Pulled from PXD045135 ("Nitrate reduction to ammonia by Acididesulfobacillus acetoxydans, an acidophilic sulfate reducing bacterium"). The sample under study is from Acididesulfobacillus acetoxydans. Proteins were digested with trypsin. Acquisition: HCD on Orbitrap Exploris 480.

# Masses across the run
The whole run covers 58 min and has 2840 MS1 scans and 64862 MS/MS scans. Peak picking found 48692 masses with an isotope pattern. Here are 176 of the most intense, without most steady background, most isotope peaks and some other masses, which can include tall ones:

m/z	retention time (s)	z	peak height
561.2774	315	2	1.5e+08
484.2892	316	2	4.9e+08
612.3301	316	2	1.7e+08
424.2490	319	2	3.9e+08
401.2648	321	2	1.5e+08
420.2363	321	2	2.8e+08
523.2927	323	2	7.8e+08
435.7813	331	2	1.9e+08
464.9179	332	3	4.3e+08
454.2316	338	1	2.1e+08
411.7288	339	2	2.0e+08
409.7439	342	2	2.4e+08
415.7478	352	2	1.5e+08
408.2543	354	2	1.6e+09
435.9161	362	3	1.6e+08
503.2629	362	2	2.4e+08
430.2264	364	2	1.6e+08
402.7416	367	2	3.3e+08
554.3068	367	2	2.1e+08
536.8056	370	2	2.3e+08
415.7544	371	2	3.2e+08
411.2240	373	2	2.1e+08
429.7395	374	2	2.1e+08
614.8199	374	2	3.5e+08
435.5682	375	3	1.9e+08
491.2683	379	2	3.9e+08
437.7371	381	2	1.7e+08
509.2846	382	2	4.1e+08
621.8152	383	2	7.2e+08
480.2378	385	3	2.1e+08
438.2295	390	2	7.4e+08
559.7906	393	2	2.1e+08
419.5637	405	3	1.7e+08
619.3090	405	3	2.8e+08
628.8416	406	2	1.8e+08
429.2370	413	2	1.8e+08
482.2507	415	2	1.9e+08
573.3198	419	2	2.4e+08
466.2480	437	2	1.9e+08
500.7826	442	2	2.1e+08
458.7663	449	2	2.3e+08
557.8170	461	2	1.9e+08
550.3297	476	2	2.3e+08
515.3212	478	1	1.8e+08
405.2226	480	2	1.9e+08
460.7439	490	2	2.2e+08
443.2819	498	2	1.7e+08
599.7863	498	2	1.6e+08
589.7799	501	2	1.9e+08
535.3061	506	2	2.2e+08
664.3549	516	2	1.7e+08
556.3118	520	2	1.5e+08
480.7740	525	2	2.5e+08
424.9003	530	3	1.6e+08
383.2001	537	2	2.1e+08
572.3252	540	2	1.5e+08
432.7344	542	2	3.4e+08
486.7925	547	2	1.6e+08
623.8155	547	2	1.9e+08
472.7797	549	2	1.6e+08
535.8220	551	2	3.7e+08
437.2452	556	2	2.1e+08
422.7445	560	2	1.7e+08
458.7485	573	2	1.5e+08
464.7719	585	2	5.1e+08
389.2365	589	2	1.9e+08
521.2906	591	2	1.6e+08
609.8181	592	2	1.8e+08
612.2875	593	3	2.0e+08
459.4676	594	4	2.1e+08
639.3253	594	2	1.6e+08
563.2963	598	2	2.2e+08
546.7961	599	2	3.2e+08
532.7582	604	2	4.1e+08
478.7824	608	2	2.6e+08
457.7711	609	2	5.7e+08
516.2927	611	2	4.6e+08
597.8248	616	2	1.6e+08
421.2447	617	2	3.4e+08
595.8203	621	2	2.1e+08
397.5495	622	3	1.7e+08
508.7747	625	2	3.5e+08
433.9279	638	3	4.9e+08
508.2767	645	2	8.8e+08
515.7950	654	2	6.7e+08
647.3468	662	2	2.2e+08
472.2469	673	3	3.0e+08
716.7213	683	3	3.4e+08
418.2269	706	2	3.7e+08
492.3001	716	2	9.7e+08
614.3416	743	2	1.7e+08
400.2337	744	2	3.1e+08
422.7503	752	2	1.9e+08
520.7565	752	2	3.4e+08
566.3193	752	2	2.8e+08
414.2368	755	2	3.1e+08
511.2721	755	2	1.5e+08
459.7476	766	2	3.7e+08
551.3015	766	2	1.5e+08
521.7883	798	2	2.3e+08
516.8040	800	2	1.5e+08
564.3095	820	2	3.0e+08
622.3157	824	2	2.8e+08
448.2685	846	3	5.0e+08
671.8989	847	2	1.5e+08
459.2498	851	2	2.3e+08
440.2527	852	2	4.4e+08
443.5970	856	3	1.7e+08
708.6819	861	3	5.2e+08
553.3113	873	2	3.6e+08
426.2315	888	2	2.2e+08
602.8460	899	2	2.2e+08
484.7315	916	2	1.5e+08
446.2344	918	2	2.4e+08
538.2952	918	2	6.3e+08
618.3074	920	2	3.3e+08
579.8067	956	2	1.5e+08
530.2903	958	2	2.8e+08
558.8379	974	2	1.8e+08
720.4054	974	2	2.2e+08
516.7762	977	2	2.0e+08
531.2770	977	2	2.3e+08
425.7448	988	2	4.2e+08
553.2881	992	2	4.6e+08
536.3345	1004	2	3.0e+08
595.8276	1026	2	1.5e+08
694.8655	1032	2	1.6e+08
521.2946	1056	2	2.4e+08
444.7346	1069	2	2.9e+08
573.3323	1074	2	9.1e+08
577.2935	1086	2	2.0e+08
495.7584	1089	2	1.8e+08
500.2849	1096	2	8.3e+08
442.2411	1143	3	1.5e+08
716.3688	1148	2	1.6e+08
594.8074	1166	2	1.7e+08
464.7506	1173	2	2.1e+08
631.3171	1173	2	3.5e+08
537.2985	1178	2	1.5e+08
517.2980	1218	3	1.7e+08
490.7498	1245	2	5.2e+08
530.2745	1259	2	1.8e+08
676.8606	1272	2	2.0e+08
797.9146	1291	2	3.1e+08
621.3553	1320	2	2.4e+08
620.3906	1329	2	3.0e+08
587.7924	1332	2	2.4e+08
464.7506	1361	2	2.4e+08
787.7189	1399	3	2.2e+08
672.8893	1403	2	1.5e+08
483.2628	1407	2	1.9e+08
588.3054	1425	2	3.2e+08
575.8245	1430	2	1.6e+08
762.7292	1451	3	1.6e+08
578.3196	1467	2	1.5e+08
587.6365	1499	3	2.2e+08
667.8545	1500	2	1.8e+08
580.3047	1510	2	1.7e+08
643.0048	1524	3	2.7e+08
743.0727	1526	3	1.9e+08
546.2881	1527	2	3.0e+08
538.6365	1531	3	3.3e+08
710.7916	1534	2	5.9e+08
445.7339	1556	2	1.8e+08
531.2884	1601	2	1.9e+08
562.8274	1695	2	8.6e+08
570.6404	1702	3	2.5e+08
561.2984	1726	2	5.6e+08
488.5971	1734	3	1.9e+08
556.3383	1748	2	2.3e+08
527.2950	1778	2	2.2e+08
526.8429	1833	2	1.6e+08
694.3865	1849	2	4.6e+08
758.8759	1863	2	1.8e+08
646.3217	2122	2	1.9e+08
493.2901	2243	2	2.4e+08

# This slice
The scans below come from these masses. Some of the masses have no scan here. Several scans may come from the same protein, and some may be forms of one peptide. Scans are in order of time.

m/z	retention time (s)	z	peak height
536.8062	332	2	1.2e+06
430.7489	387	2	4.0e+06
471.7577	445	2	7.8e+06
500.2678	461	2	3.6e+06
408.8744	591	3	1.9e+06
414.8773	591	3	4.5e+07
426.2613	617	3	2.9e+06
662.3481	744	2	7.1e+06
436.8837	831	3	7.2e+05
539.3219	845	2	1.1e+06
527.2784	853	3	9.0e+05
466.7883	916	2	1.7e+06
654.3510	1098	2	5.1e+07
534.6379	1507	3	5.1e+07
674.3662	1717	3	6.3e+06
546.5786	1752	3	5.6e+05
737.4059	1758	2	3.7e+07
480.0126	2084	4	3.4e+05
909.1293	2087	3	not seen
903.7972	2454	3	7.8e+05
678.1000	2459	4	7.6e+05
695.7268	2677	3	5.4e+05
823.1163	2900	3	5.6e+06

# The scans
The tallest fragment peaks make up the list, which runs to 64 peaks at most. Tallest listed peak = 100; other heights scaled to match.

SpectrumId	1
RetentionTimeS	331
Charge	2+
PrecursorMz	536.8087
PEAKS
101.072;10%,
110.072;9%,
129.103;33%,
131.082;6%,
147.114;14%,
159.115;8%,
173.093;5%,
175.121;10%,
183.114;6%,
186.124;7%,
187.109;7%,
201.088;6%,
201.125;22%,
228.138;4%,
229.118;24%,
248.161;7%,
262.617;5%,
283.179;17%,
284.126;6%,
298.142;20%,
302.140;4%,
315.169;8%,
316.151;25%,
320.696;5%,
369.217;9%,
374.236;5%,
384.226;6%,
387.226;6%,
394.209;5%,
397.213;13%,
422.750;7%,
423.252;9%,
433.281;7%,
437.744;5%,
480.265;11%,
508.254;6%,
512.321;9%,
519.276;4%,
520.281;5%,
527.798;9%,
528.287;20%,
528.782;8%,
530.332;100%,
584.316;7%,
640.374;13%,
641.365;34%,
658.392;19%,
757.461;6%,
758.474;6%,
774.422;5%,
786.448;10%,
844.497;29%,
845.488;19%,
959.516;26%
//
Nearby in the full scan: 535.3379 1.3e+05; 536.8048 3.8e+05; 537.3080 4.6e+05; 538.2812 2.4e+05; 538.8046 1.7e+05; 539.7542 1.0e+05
Labelled peaks:
imm Q: 101.072
y1-H2O: 129.103
y1: 147.114
SV-CO internal: 159.115
GK internal: 186.124
SV internal: 187.109
a2: 201.125
b2: 229.118
y2: 248.161
PGK internal: 283.179
b3-H2O: 298.142
SVQ internal: 315.169
b3: 316.151
y6-H2O++: 320.696
PGKT internal: 384.226
b4-H2O: 397.213
y8++: 422.750
y4: 433.281
y9++: 480.265
y5-H2O: 512.321
precursor-H2O++: 527.798
precursor-NH3++: 528.287
y5: 530.332
y6-H2O: 640.374
y6-NH3: 641.365
y6: 658.392
y7: 757.461
y8: 844.497
y9: 959.516
Match: LDSVQPGKTK 0.99
From: Citrate lyase alpha chain (DEACI_2621, A0A8S0X5V0)

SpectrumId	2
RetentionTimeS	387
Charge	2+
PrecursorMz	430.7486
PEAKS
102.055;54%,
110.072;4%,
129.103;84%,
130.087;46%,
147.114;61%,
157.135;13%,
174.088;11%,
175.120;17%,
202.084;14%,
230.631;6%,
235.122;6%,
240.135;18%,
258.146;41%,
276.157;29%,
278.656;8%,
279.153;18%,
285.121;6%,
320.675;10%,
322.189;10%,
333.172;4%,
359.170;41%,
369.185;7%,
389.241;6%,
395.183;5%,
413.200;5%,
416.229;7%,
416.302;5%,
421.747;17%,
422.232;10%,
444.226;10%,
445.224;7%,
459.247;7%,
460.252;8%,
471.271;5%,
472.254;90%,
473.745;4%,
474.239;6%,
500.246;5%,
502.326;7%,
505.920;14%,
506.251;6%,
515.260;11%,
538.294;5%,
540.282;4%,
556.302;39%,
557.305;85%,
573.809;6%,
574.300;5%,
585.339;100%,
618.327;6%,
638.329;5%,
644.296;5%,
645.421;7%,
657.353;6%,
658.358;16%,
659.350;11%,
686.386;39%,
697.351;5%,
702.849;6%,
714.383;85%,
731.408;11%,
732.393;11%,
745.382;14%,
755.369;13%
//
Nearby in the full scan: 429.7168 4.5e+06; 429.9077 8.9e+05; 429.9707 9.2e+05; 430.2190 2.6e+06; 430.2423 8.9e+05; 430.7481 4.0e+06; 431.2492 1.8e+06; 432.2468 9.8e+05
Labelled peaks:
imm E: 102.055
y1-H2O: 129.103
y1-NH3: 130.087
y1: 147.114
y2-H2O: 258.146
y2: 276.157
b3: 359.170
y3: 389.241
precursor-H2O++: 421.747
precursor-NH3++: 422.232
b4: 472.254
y4: 502.326
b5: 585.339
a6: 686.386
b6-NH3: 697.351
b6: 714.383
Match: RSDLIEK 0.95
From: Citrate lyase alpha chain (DEACI_2621, A0A8S0X5V0)

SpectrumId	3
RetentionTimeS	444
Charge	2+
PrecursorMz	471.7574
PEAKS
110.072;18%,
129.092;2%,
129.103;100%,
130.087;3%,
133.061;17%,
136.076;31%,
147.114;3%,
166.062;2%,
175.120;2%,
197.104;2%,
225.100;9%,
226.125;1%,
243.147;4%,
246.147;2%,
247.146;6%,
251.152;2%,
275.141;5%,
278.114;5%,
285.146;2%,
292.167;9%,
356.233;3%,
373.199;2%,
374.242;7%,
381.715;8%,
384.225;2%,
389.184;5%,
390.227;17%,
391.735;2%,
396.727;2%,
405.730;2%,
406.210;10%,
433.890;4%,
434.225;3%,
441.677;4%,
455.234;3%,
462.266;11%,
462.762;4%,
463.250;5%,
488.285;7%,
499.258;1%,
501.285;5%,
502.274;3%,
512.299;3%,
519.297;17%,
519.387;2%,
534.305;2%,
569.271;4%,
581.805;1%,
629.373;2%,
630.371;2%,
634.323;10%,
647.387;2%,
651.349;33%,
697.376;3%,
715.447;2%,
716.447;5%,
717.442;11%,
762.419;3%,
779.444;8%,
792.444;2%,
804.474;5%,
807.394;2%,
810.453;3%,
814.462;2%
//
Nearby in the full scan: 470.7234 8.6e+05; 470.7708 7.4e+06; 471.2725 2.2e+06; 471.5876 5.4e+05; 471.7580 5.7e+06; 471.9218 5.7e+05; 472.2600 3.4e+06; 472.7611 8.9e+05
Labelled peaks: none made
Match: not identified

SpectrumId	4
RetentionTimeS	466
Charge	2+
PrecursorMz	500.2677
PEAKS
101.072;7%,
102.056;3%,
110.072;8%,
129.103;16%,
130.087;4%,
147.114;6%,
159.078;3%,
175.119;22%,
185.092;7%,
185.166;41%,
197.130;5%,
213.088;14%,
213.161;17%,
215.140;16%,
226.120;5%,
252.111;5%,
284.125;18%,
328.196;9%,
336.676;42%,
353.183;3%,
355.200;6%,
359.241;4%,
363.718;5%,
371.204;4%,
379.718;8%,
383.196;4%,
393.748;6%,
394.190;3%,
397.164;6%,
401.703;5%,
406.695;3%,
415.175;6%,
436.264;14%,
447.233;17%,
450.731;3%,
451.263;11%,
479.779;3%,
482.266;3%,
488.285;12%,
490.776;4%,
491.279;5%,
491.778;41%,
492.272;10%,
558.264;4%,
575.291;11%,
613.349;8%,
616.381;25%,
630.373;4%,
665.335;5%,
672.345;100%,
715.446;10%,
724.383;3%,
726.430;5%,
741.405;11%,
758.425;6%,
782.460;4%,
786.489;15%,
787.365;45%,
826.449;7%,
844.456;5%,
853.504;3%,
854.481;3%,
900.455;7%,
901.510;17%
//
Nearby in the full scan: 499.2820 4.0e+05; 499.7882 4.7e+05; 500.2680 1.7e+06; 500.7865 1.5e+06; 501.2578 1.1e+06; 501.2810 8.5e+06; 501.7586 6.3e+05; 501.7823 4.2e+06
Labelled peaks:
imm Q: 101.072
SA internal: 159.078
y1: 175.119
DP-CO internal: 185.092
a2: 185.166
DP internal: 213.088
b2: 213.161
PQ internal: 226.120
y6++: 336.676
y7++: 394.190
y4: 447.233
y8++: 450.731
y5-NH3: 558.264
y5: 575.291
y6: 672.345
y7: 787.365
y8: 900.455
Match: VLDPQSANR 0.99
From: DNA mismatch repair protein MutL (mutL, A0A8S0Y3C2)

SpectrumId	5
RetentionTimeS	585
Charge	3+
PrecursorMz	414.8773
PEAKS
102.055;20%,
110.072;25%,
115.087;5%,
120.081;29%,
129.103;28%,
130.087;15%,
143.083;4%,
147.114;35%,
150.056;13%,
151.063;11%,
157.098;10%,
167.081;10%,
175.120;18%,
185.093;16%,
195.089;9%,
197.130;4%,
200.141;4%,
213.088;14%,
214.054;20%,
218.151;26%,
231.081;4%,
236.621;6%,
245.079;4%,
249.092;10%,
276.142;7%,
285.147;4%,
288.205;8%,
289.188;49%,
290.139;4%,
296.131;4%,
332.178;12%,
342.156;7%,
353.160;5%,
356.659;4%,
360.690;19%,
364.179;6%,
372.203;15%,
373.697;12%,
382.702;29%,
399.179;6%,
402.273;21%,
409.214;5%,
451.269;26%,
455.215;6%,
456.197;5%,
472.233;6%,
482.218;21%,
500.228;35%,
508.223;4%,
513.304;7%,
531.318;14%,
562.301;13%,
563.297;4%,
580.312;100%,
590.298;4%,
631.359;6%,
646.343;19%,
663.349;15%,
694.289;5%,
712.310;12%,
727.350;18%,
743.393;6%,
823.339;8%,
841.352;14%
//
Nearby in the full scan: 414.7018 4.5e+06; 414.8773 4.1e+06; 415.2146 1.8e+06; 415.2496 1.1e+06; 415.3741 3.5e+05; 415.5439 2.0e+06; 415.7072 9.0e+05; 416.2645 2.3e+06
Labelled peaks:
imm E: 102.055
imm H: 110.072
AA-CO internal: 115.087
imm F: 120.081
y1-H2O: 129.103
y1-NH3: 130.087
AA internal: 143.083
y1: 147.114
PD-CO internal: 185.093
GH internal: 195.089
y2-H2O: 200.141
PD internal: 213.088
y2: 218.151
DE internal: 245.079
y3: 289.188
b6-H2O++: 290.139
b3: 342.156
GHGT internal: 353.160
b7++: 356.659
y7++: 372.203
b4: 399.179
y4: 402.273
PDEI internal: 455.215
a5: 472.233
b5-H2O: 482.218
b5: 500.228
y5-H2O: 513.304
y5: 531.318
y6: 646.343
b7: 712.310
y7: 743.393
b8-H2O: 823.339
b8: 841.352
Match: FGHGTPDEIAAK 0.99
From: Alpha/Beta hydrolase fold (DEACI_1081, A0A8S0W285)

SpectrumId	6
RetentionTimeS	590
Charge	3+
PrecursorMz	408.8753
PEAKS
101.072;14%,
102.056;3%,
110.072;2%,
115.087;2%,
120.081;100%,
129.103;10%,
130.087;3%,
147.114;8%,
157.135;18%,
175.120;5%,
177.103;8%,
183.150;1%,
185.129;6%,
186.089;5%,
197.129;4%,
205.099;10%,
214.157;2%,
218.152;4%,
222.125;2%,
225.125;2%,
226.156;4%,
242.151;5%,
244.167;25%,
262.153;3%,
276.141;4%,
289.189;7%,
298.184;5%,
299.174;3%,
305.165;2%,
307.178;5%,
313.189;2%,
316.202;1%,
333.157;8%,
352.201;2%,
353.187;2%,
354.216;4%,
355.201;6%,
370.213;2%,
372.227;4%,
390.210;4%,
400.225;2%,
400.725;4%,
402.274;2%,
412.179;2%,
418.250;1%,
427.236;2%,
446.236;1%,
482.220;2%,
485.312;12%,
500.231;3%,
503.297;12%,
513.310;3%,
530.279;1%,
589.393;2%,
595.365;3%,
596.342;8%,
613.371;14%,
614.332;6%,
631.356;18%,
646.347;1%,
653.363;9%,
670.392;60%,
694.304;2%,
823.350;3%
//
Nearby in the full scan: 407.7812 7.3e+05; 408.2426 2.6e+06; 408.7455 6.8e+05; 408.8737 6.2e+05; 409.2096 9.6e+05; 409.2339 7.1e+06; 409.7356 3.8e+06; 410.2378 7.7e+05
Labelled peaks:
imm E: 102.056
imm H: 110.072
imm F: 120.081
y1-H2O: 129.103
y1-NH3: 130.087
y1: 147.114
a2: 177.103
b2: 205.099
y2: 218.152
y3: 289.189
y4: 402.274
b8++: 412.179
b5: 482.220
y5-H2O: 513.310
y11-H2O++: 530.279
y6: 646.347
b7: 694.304
b8: 823.350
Match: FGHGT[-18.0106]PDEIAAK 0.30; FGHGTPD[-18.0106]EIAAK 0.20; FGHGTPDE[-18.0106]IAAK 0.10; something else 0.40
Localization is not certain.
From: Alpha/Beta hydrolase fold (DEACI_1081, A0A8S0W285), if the peptide is right

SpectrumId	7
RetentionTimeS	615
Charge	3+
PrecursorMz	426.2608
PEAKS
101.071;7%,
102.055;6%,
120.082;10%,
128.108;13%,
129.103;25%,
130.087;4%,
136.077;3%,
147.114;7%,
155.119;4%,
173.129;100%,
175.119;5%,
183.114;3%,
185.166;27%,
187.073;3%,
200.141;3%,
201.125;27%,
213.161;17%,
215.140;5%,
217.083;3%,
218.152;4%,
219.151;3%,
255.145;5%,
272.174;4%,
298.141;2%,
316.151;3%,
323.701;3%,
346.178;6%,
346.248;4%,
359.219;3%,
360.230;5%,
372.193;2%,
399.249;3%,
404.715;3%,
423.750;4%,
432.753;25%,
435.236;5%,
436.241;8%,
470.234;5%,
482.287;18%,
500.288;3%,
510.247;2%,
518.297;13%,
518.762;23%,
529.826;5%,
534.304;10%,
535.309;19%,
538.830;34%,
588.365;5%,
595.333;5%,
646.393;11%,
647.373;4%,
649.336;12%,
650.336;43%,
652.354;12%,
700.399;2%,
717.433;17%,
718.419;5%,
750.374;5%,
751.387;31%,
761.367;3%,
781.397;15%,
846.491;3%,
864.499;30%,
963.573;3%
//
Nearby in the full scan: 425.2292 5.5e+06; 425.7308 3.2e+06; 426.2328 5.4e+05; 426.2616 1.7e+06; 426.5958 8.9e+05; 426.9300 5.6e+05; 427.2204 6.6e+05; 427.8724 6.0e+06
Labelled peaks:
imm F: 120.082
y1-H2O: 129.103
y1-NH3: 130.087
y1: 147.114
a2: 173.129
b2-H2O: 183.114
VL-CO internal: 185.166
y2-H2O: 200.141
b2: 201.125
VL internal: 213.161
y2: 218.152
y6++: 323.701
y3: 346.248
y7++: 359.219
LVF internal: 360.230
AKGD internal: 372.193
y8-H2O++: 423.750
y8++: 432.753
y9++: 482.287
y5-H2O: 500.288
y5: 518.297
y10-H2O++: 529.826
y10++: 538.830
y11++: 588.365
y6: 646.393
y7-NH3: 700.399
y7: 717.433
y8-H2O: 846.491
y8: 864.499
y9: 963.573
Match: TVLVFAKGDKAK 0.99
From: Large ribosomal subunit protein uL1 (rplA, A0A8S0X3I8)
Likely also present: VTDVYPR/2 at m/z 425.23, with y1 175.119, y2 272.174, b3 316.151, y3 435.236, y4 534.304, y5 649.336

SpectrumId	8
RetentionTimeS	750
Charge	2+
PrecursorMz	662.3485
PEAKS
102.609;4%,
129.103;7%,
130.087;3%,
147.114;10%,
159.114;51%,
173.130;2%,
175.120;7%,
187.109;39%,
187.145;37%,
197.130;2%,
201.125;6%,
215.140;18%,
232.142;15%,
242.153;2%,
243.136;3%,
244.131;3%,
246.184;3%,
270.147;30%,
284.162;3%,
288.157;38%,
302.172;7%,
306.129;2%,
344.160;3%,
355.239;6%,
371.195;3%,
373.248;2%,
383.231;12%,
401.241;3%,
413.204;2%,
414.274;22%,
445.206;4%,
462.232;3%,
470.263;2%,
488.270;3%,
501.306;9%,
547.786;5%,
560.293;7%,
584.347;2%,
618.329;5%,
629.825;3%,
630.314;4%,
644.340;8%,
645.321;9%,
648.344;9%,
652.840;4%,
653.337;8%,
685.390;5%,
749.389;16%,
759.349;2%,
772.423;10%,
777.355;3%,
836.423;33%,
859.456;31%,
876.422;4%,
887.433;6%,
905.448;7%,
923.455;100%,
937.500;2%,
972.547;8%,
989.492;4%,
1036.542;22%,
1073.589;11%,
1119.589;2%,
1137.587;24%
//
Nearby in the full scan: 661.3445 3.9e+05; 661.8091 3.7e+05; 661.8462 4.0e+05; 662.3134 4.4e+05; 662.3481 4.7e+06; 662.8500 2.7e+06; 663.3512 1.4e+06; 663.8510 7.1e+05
Labelled peaks:
y1-H2O: 129.103
y1-NH3: 130.087
y1: 147.114
a2: 159.114
VT-CO internal: 173.130
b2: 187.109
TL-CO internal: 187.145
TL-H2O internal: 197.130
VT internal: 201.125
TL internal: 215.140
y2: 246.184
b3-H2O: 270.147
TLS-H2O internal: 284.162
b3: 288.157
TLS internal: 302.172
a4: 373.248
b4-H2O: 383.231
b4: 401.241
y4: 414.274
y9++: 462.232
b5-H2O: 470.263
b5: 488.270
y5: 501.306
y11-H2O++: 560.293
y6-CH4SO: 584.347
y6: 648.344
precursor-H2O++: 653.337
y7-CH4SO: 685.390
y7: 749.389
y8-CH4SO: 772.423
y8: 836.423
y9-CH4SO: 859.456
y9-H2O: 905.448
y9: 923.455
y10-CH4SO: 972.547
y10: 1036.542
y11-CH4SO: 1073.589
y11-H2O: 1119.589
y11: 1137.587
Match: SVTLSSTM[+15.9949]SPAVK 0.99
From: Large ribosomal subunit protein uL1 (rplA, A0A8S0X3I8)

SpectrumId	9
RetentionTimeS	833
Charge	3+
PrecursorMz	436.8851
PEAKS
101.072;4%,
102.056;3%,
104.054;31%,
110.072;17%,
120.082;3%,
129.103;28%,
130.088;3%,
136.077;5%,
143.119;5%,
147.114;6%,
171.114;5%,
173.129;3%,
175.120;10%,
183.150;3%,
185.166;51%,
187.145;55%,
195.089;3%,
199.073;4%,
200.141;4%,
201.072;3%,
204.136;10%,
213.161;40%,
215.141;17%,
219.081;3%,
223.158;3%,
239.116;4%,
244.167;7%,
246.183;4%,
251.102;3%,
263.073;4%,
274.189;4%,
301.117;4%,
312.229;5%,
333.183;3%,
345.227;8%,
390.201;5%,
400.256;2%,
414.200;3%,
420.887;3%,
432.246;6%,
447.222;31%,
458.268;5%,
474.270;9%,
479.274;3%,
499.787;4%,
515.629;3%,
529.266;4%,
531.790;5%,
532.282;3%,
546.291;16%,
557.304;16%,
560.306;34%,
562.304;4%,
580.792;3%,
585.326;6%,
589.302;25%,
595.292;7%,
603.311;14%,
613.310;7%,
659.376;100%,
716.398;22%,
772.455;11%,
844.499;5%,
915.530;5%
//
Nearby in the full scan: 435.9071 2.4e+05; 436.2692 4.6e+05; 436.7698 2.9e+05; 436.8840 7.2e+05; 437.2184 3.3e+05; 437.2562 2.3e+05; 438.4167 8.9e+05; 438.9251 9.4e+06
Labelled peaks:
imm E: 102.056
imm M: 104.054
y1: 175.120
a2: 219.081
y2: 274.189
y3: 345.227
y8++: 458.268
y4: 474.270
y9-CH4SO++: 499.787
y9++: 531.790
y10-CH4SO++: 557.304
y10-NH3++: 580.792
y10++: 589.302
y5: 603.311
y6: 716.398
y7: 844.499
y8: 915.530
Match: MDM[+15.9949]AKIEEAVR 0.98
From: GTP cyclohydrolase 1 (folE, A0A8S0WFR2)
Likely also present: VLVIGGEGK/2 at m/z 436.27, with y1 147.114, y2 204.136, b2 213.161, b3 312.229, y4 390.201, y5 447.222, y6 560.306, y7 659.376

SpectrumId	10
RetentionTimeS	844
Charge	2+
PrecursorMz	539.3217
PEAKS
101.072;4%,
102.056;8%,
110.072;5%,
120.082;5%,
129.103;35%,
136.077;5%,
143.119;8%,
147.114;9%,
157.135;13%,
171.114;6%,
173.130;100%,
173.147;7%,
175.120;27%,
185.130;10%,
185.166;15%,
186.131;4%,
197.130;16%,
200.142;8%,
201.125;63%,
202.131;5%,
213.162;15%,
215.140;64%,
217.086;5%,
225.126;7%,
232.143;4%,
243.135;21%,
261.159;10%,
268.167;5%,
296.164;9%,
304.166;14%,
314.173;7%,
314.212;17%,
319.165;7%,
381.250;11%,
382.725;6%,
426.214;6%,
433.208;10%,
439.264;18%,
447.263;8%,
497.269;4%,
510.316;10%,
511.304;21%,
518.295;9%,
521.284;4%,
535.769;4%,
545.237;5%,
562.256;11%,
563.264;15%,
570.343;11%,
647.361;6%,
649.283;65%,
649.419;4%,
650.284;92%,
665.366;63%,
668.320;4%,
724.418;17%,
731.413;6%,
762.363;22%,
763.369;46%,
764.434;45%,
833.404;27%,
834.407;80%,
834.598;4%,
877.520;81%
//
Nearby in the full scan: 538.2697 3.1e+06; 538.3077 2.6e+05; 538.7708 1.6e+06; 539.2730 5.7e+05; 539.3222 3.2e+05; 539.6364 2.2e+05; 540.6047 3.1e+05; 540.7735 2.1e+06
Against scan 7, this peptide measures about 199.13 Da lighter. Shared peaks include scan 7's b2 and y1. Moved by the same mass: scan 7's y5 to 319.165 (y3 here), y6 to 447.263 (y4 here), y7 to 518.295 (y5 here), y8 to 665.366 (y6 here), y9 to 764.434 (y7 here).
Labelled peaks:
imm F: 120.082
y1-H2O: 129.103
y1: 147.114
a2: 173.130
b2: 201.125
b3: 314.212
y3: 319.165
y7++: 382.725
y8++: 439.264
y4: 447.263
y5: 518.295
y6-H2O: 647.361
y6: 665.366
y7: 764.434
y8: 877.520
Match: TVLVFAKGDK 0.99
From: Large ribosomal subunit protein uL1 (rplA, A0A8S0X3I8)
Likely also present: ELALSEEER/2 at m/z 538.27, with y1 175.120, b2 243.135, y2 304.166, b3 314.173, y3 433.208, y5 649.283, y6 762.363, y7 833.404

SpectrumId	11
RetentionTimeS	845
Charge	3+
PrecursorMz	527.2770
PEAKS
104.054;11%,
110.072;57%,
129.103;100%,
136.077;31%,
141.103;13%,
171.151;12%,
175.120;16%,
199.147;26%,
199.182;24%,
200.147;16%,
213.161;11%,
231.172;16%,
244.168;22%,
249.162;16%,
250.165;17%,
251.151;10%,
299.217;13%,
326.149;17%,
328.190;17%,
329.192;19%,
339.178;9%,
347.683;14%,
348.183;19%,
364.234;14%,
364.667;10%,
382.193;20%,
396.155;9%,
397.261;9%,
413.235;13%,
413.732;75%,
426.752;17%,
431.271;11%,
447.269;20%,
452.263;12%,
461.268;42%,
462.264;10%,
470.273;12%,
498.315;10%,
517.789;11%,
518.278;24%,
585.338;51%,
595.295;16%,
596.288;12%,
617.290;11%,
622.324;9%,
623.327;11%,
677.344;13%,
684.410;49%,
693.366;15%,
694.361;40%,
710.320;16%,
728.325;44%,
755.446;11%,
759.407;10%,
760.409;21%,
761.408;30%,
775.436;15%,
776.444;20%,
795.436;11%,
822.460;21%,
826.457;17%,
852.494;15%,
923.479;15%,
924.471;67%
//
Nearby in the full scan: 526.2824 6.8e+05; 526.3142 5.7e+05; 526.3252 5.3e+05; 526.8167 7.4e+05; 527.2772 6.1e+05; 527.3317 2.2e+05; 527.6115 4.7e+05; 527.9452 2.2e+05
Labelled peaks:
imm M: 104.054
imm H: 110.072
y1-H2O: 129.103
STH internal: 326.149
b6++: 364.667
b3: 382.193
y3: 397.261
y8++: 426.752
y5: 585.338
y6: 684.410
b6-H2O: 710.320
b6: 728.325
y7: 755.446
y8: 852.494
Match: MLHMSQPAVSTHIK 0.90
From: RuBisCO operon transcriptional regulator (DEACI_0351, A0A8S0XCH9)

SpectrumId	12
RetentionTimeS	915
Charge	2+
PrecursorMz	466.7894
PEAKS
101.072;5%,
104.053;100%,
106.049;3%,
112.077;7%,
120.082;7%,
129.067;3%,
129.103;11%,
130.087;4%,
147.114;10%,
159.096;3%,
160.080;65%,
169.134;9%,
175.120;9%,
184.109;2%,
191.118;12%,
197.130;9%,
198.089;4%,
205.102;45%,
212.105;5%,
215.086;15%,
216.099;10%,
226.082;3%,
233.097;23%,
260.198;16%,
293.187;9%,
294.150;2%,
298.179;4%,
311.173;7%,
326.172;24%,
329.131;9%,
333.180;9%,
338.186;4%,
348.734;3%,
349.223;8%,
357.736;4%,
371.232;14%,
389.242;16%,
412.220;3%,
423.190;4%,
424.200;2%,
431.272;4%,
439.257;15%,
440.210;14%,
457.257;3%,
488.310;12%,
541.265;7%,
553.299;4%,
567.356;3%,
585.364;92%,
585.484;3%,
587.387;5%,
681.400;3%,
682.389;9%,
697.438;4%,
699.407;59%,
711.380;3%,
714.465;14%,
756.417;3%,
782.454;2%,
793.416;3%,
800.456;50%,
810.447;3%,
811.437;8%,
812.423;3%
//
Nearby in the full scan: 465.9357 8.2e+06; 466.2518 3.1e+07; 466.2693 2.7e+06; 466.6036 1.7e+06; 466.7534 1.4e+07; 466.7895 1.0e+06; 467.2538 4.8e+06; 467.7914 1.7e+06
Labelled peaks: none made
Match: no reliable match
Several fragments fit a peptide of similar m/z: MTNPVELK/2 at m/z 466.25, with y1 147.114, b2 233.097, y2 260.198, y3 389.242, y4 488.310, y5 585.364, y6 699.407, y7 800.456

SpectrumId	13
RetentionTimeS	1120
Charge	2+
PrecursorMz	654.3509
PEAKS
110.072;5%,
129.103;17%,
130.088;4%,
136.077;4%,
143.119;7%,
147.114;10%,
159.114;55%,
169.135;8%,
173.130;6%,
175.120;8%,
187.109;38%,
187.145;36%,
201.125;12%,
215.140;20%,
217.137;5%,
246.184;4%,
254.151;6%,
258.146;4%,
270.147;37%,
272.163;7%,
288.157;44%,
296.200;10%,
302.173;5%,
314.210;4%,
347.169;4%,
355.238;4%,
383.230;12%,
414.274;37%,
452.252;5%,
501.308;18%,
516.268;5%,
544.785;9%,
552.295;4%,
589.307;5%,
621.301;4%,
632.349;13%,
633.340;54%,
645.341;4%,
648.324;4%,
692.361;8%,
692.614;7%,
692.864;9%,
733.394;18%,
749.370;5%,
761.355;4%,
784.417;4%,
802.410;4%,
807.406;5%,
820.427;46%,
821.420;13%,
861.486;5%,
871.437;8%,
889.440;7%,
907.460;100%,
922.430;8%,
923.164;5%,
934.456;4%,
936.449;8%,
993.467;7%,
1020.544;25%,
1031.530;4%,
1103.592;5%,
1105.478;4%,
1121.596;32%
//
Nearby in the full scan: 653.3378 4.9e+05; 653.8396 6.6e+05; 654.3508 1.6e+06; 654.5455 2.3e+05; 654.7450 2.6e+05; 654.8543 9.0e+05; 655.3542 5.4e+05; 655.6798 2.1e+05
Against scan 8, this peptide measures about 16.00 Da lighter. Recurring here: scan 8's b2, b3, y1, y2, y4 and y5. Shifted by that mass: scan 8's y6 to 632.349, y7 to 733.394, y8 to 820.427, y9 to 907.460, y10 to 1020.544.
Labelled peaks:
y1-H2O: 129.103
y1-NH3: 130.088
y1: 147.114
a2: 159.114
VT-CO internal: 173.130
b2: 187.109
TL-CO internal: 187.145
VT internal: 201.125
TL internal: 215.140
y2: 246.184
b3-H2O: 270.147
b3: 288.157
VTL-H2O internal: 296.200
TLS internal: 302.173
VTL internal: 314.210
b4-H2O: 383.230
y4: 414.274
y5: 501.308
y11-H2O++: 552.295
y6: 632.349
precursor-H2O++: 645.341
y7: 733.394
y8-H2O: 802.410
b8: 807.406
y8: 820.427
y9-H2O: 889.440
y9: 907.460
y10: 1020.544
y11-H2O: 1103.592
y11: 1121.596
Match: SVTLSSTMSPAVK 0.99
From: Large ribosomal subunit protein uL1 (rplA, A0A8S0X3I8)

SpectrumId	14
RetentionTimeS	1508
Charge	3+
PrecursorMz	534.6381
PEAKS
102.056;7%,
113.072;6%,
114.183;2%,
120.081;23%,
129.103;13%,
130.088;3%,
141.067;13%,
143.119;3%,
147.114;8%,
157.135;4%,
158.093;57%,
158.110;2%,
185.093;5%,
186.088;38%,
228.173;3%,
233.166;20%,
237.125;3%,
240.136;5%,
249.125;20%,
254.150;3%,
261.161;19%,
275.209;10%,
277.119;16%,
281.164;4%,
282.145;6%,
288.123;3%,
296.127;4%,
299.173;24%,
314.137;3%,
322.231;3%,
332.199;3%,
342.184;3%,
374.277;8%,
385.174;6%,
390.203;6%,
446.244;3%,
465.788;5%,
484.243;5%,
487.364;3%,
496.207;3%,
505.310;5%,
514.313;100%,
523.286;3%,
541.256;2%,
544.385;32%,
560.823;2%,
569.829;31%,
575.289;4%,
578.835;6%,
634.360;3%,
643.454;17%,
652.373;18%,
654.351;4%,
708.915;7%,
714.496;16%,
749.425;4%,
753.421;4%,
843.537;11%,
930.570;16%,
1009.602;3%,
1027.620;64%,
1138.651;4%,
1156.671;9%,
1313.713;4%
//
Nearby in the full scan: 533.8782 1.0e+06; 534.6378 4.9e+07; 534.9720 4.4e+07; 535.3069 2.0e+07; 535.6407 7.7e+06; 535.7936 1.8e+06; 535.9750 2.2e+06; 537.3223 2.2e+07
Labelled peaks:
imm E: 102.056
imm F: 120.081
y1-H2O: 129.103
y1-NH3: 130.088
y1: 147.114
a2: 158.093
PS internal: 185.093
b2: 186.088
VK internal: 228.173
LF-CO internal: 233.166
FE-CO internal: 249.125
LF internal: 261.161
y2: 275.209
FE internal: 277.119
b3-H2O: 281.164
b3-NH3: 282.145
SEA internal: 288.123
EPS-H2O internal: 296.127
b3: 299.173
EPS internal: 314.137
y6++: 322.231
ALF internal: 332.199
y3: 374.277
PSEA internal: 385.174
LFE internal: 390.203
b4: 446.244
y9++: 465.788
PSEAV internal: 484.243
y4: 487.364
y10-H2O++: 505.310
y10++: 514.313
y5: 544.385
y11-H2O++: 569.829
b5: 575.289
y11++: 578.835
y6: 643.454
y12++: 652.373
y13++: 708.915
y7: 714.496
y8: 843.537
y9: 930.570
y10-H2O: 1009.602
y10: 1027.620
y11-H2O: 1138.651
y11: 1156.671
Match: NALFEPSEAVGIVKK 0.99
From: Large ribosomal subunit protein uL1 (rplA, A0A8S0X3I8)

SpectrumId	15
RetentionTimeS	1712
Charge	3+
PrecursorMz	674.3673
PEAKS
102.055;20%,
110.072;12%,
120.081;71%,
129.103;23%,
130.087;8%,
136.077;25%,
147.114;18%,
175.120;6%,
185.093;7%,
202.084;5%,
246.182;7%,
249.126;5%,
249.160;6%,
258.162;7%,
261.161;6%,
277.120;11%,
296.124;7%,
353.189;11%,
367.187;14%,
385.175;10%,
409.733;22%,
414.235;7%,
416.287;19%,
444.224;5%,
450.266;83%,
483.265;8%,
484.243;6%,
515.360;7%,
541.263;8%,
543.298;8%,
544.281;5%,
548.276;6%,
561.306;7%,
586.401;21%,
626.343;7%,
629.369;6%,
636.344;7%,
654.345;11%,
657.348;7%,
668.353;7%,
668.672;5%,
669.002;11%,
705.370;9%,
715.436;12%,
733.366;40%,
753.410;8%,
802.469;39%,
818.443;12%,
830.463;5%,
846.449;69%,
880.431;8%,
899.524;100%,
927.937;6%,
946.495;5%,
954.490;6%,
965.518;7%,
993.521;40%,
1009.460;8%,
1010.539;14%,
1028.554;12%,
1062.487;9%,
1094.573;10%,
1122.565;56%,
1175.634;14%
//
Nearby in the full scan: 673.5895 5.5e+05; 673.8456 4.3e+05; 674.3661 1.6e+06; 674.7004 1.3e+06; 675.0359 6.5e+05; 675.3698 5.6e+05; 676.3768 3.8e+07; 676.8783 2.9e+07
Labelled peaks:
imm E: 102.055
imm F: 120.081
y1-H2O: 129.103
y1-NH3: 130.087
imm Y: 136.077
y1: 147.114
PS internal: 185.093
y2: 246.182
FE-CO internal: 249.126
a2: 249.160
LF internal: 261.161
FE internal: 277.120
b6++: 367.187
PSEA internal: 385.175
y4: 416.287
y9++: 450.266
PSEAV internal: 484.243
y5: 515.360
PSEAVG internal: 541.263
y6: 586.401
y12-NH3++: 636.344
precursor-H2O+++: 668.353
a6: 705.370
y7: 715.436
b6: 733.366
y8: 802.469
b7: 846.449
y9: 899.524
y17++: 954.490
a8: 965.518
b8: 993.521
y10: 1028.554
a9: 1094.573
b9: 1122.565
y11: 1175.634
Match: LYDRNALFEPSEAVGIVK 0.99
From: Large ribosomal subunit protein uL1 (rplA, A0A8S0X3I8)

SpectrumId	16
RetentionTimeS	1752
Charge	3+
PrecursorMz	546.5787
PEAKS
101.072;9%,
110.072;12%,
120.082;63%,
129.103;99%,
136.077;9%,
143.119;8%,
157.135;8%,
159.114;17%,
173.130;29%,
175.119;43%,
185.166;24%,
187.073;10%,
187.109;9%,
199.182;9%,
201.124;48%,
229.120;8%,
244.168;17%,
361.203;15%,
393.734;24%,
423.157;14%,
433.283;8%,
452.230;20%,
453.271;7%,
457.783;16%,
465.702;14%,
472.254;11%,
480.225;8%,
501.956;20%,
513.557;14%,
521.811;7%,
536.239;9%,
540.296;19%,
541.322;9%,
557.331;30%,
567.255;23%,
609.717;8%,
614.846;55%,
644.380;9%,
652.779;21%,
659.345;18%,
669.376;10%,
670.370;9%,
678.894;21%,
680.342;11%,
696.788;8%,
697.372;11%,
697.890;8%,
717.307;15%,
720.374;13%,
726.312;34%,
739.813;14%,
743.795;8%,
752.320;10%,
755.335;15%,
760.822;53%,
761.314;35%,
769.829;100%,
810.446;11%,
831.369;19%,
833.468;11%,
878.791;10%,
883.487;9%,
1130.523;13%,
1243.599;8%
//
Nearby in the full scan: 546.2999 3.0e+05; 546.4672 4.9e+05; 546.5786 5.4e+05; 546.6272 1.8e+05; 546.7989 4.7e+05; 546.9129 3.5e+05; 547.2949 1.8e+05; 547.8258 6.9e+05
Labelled peaks: none made
Match: unknown

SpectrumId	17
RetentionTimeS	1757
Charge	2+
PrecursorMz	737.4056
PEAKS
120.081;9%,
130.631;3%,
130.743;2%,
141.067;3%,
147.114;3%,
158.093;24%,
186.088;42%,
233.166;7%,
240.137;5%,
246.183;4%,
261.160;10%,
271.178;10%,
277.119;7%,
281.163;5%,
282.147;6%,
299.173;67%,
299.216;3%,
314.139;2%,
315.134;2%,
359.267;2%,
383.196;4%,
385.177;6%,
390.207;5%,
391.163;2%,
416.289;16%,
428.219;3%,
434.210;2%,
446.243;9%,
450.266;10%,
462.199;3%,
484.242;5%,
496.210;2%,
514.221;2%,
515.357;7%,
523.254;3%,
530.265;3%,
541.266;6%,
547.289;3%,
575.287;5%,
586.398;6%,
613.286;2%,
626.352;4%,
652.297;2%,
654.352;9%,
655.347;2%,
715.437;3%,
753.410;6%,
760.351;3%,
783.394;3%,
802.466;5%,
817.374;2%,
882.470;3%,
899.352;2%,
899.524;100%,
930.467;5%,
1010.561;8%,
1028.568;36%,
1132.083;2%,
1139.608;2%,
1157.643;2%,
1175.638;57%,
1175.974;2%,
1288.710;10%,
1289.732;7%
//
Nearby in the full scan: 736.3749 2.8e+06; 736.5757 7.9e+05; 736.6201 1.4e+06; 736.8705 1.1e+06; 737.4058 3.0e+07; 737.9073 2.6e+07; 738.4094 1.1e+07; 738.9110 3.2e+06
Against scan 14, this peptide measures about 128.10 Da lighter. Shared peaks include scan 14's b2, b3, b4, b5 and y1. Moved by the same mass: that scan's y3 to 246.183 (y2 here), y4 to 359.267 (y3 here), y5 to 416.289 (y4 here), y6 to 515.357 (y5 here), y7 to 586.398 (y6 here).
Labelled peaks:
imm F: 120.081
y1: 147.114
a2: 158.093
b2: 186.088
LF-CO internal: 233.166
y2: 246.183
LF internal: 261.160
a3: 271.178
FE internal: 277.119
b3-H2O: 281.163
b3-NH3: 282.147
b3: 299.173
EPS internal: 314.139
y3: 359.267
PSEA internal: 385.177
LFE internal: 390.207
y4: 416.289
b4: 446.243
y9++: 450.266
PSEAV internal: 484.242
y5: 515.357
PSEAVG internal: 541.266
a5: 547.289
b5: 575.287
y6: 586.398
y7: 715.437
y8: 802.466
y9: 899.524
y10-H2O: 1010.561
y10: 1028.568
y11: 1175.638
Match: NALFEPSEAVGIVK 0.99
From: Large ribosomal subunit protein uL1 (rplA, A0A8S0X3I8)

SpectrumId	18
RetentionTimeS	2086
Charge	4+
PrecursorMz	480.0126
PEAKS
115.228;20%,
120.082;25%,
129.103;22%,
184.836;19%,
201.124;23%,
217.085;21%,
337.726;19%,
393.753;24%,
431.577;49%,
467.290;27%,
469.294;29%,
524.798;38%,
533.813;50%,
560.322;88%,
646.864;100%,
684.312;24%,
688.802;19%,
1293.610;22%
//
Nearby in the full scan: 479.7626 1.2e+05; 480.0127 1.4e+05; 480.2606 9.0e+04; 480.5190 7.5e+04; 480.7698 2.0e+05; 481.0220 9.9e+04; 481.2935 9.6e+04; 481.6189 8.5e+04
Labelled peaks:
imm F: 120.082
y7++: 393.753
y8++: 467.290
y9++: 524.798
y10++: 560.322
b6: 684.312
Match: FAHEQALADFLTAAVRR picked at isotope +1 0.90
From: DNA mismatch repair protein MutL (mutL, A0A8S0Y3C2)

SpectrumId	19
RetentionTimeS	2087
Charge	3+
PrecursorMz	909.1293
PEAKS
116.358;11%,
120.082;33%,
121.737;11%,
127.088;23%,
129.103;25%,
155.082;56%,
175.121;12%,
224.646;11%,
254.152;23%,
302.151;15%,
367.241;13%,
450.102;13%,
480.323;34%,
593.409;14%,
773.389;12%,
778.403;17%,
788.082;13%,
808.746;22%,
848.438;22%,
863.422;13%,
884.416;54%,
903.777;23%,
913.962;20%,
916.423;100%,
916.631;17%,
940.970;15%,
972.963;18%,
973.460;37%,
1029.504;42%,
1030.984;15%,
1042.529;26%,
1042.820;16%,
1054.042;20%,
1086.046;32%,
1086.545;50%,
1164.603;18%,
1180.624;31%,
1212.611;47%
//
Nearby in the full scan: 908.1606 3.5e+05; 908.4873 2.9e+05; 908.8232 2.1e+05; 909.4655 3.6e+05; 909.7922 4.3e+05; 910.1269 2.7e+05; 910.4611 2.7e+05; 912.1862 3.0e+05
Labelled peaks:
imm F: 120.082
a2: 127.088
b2: 155.082
y1: 175.121
PGV internal: 254.152
b3: 302.151
PGVIL internal: 480.323
PGVILI internal: 593.409
y21+++: 808.746
y7-H2O: 848.438
y15-CH4SO++: 884.416
y15++: 916.423
y16++: 972.963
y16++ iso1: 973.460
y17++: 1029.504
y18-CH4SO++: 1054.042
y18++: 1086.046
y18++ iso1: 1086.545
y21-CH4SO++: 1180.624
y21++: 1212.611
Match: GPFPGVILIPHM[+15.9949]PGWDEFSRETAR 0.90
From: Alpha/Beta hydrolase fold (DEACI_1081, A0A8S0W285)

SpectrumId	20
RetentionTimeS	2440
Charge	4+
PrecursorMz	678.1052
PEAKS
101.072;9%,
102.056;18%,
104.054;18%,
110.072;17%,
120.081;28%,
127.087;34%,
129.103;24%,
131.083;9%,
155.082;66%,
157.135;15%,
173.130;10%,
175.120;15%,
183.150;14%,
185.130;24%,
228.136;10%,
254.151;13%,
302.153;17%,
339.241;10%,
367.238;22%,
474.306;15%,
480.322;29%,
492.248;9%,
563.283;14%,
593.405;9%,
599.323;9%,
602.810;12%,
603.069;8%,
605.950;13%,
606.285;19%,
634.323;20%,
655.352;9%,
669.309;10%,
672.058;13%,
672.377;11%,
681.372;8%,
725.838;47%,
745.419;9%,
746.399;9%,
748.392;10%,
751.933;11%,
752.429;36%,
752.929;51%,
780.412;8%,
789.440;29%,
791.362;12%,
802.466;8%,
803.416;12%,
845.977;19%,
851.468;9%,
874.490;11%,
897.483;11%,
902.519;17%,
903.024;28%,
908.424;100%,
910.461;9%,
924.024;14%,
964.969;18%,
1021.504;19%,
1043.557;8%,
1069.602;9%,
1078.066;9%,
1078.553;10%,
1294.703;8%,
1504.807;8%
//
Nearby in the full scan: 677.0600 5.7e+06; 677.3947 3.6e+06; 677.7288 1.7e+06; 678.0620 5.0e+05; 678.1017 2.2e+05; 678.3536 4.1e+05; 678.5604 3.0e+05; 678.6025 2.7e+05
Relative to scan 19, the neutral mass is about 15.97 Da lighter. Shared peaks include scan 19's b2, b3 and y1. Moved by the same mass, divided by the ion's charge: that scan's y15++ to 908.424, y16++ to 964.969, y17++ to 1021.504, y21+++ to 803.416.
Labelled peaks:
imm E: 102.056
imm M: 104.054
imm H: 110.072
imm F: 120.081
a2: 127.087
b2: 155.082
y1: 175.120
PGV internal: 254.151
b3: 302.153
PGVI internal: 367.238
PGVIL internal: 480.322
PGVILI internal: 593.405
y21++++: 602.810
y15+++: 605.950
y15+++ iso1: 606.285
y12++: 725.838
y13++: 791.362
y21+++: 803.416
y15++: 908.424
y16++: 964.969
y17++: 1021.504
Match: GPFPGVILIPHMPGWDEFSRETAR 0.90
From: Alpha/Beta hydrolase fold (DEACI_1081, A0A8S0W285)

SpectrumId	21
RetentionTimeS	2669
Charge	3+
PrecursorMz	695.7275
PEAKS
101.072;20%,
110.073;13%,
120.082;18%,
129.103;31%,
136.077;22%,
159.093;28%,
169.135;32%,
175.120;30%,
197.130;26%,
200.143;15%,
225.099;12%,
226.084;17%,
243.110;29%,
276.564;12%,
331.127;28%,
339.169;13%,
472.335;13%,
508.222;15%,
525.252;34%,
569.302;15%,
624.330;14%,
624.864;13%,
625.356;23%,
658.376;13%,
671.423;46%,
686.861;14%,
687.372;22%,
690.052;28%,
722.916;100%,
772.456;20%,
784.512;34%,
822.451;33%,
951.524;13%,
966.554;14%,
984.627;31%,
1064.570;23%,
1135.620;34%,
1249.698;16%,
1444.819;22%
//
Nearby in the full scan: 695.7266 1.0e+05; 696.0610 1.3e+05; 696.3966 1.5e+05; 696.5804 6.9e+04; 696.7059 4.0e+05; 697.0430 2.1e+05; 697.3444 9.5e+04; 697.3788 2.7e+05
Labelled peaks:
a1: 101.072
imm Y: 136.077
imm W: 159.093
VP-CO internal: 169.135
y1: 175.120
VP internal: 197.130
b2-H2O: 225.099
b2-NH3: 226.084
b2: 243.110
b3-NH3: 339.169
b4-NH3: 525.252
precursor-NH3+++: 690.052
y12++: 722.916
y13++: 772.456
y6: 822.451
y8: 1064.570
y9: 1135.620
y12: 1444.819
Match: QNIWVPVLAEIQDKIYR 0.90
From: Uncharacterized protein (DEACI_0572, A0A8S0VVP9)
Likely also present: TNDVAGDGTTTATVLAQAIIR/3 at m/z 696.71, with b3 331.127, y6 671.423, y7 784.512, y9 984.627

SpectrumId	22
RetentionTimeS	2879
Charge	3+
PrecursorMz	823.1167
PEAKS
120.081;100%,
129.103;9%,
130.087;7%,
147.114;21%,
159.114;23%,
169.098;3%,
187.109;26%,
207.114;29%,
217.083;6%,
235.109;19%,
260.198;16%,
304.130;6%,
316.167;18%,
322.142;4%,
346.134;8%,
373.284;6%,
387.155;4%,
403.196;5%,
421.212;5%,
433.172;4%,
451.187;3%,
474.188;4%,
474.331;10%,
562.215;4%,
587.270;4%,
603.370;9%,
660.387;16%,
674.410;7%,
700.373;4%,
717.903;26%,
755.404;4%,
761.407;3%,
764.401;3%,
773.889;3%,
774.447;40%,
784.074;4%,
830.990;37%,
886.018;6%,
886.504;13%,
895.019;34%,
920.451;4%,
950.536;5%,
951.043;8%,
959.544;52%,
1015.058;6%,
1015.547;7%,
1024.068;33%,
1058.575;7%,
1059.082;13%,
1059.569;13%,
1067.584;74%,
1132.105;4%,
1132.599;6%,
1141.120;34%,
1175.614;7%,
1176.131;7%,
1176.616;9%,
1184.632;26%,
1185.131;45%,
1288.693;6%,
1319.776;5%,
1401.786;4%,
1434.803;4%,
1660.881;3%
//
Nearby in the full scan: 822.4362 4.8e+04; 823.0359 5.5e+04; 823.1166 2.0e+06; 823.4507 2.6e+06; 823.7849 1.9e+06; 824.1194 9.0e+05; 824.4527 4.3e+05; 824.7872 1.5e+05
Labelled peaks:
imm F: 120.081
y1-H2O: 129.103
y1-NH3: 130.087
y1: 147.114
a2: 159.114
b2-H2O: 169.098
b2: 187.109
SF-CO internal: 207.114
SE internal: 217.083
SF internal: 235.109
y2: 260.198
SFS-H2O internal: 304.130
b3-H2O: 316.167
SFS internal: 322.142
y3: 373.284
EEQ internal: 387.155
b4-H2O: 403.196
b4: 421.212
SFSE internal: 451.187
SEEQ internal: 474.188
y4: 474.331
y5: 603.370
y11++: 660.387
y6: 674.410
y12++: 717.903
y13++: 774.447
y14++: 830.990
y15-H2O++: 886.018
y15-NH3++: 886.504
y15++: 895.019
y16-H2O++: 950.536
y16-H2O++ iso1: 951.043
y16++: 959.544
y17-H2O++: 1015.058
y17-NH3++: 1015.547
y17++: 1024.068
y18-H2O++: 1058.575
y18-H2O++ iso1: 1059.082
y18++: 1067.584
y19-H2O++: 1132.105
y19-NH3++: 1132.599
y19++: 1141.120
y20-H2O++: 1175.614
y20++: 1184.632
y20++ iso1: 1185.131
y11: 1319.776
y12: 1434.803
Match: VSFSEEQLLDNYRVLAETLIK 0.99
From: Large ribosomal subunit protein uL1 (rplA, A0A8S0X3I8)

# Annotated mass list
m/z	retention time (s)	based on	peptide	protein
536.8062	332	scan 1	LDSVQPGKTK	Citrate lyase alpha chain (A0A8S0X5V0)
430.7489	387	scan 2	RSDLIEK	Citrate lyase alpha chain (A0A8S0X5V0)
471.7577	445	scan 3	not assigned	-
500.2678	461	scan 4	VLDPQSANR	mutL
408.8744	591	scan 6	FGHGT[-18.0106]PDEIAAK (only a guess)	Alpha/Beta hydrolase fold (A0A8S0W285), if the peptide is right
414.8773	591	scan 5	FGHGTPDEIAAK	Alpha/Beta hydrolase fold (A0A8S0W285)
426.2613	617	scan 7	TVLVFAKGDKAK	rplA
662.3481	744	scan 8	SVTLSSTM[+15.9949]SPAVK	rplA
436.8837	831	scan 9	MDM[+15.9949]AKIEEAVR	folE
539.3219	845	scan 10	TVLVFAKGDK	rplA
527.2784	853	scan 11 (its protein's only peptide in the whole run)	MLHMSQPAVSTHIK	RuBisCO operon transcriptional regulator (A0A8S0XCH9) (rests on one peptide)
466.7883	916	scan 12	not assigned	-
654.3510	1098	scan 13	SVTLSSTMSPAVK	rplA
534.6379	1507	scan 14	NALFEPSEAVGIVKK	rplA
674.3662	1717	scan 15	LYDRNALFEPSEAVGIVK	rplA
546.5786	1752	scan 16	not assigned	-
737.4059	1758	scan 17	NALFEPSEAVGIVK	rplA
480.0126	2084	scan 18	FAHEQALADFLTAAVRR picked at isotope +1	mutL
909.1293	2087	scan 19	GPFPGVILIPHM[+15.9949]PGWDEFSRETAR	Alpha/Beta hydrolase fold (A0A8S0W285)
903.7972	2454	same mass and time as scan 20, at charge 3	GPFPGVILIPHMPGWDEFSRETAR	Alpha/Beta hydrolase fold (A0A8S0W285)
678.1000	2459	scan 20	GPFPGVILIPHMPGWDEFSRETAR	Alpha/Beta hydrolase fold (A0A8S0W285)
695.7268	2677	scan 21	QNIWVPVLAEIQDKIYR	Uncharacterized protein (A0A8S0VVP9)
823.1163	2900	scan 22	VSFSEEQLLDNYRVLAETLIK	rplA

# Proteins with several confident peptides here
- Scans 1 and 2: 2 peptides of Citrate lyase alpha chain (DEACI_2621, A0A8S0X5V0). These scans cover residues 39-48 and 454-460 of its 514 residues.
- Scans 4 and 18: 2 peptides of DNA mismatch repair protein MutL (mutL, A0A8S0Y3C2). These scans cover residues 7-15 and 309-325 of its 642 residues.
- Scans 5, 19 and 20: 2 peptides of Alpha/Beta hydrolase fold (DEACI_1081, A0A8S0W285). These scans cover residues 39-62 and 80-91 of its 259 residues. Scan 6 may belong here too.
- Scans 7, 8, 10, 13, 14, 15, 17 and 22: 7 peptides of Large ribosomal subunit protein uL1 (rplA, A0A8S0X3I8). These scans cover residues 14-32, 74-85, 178-198 and 211-223 of its 230 residues.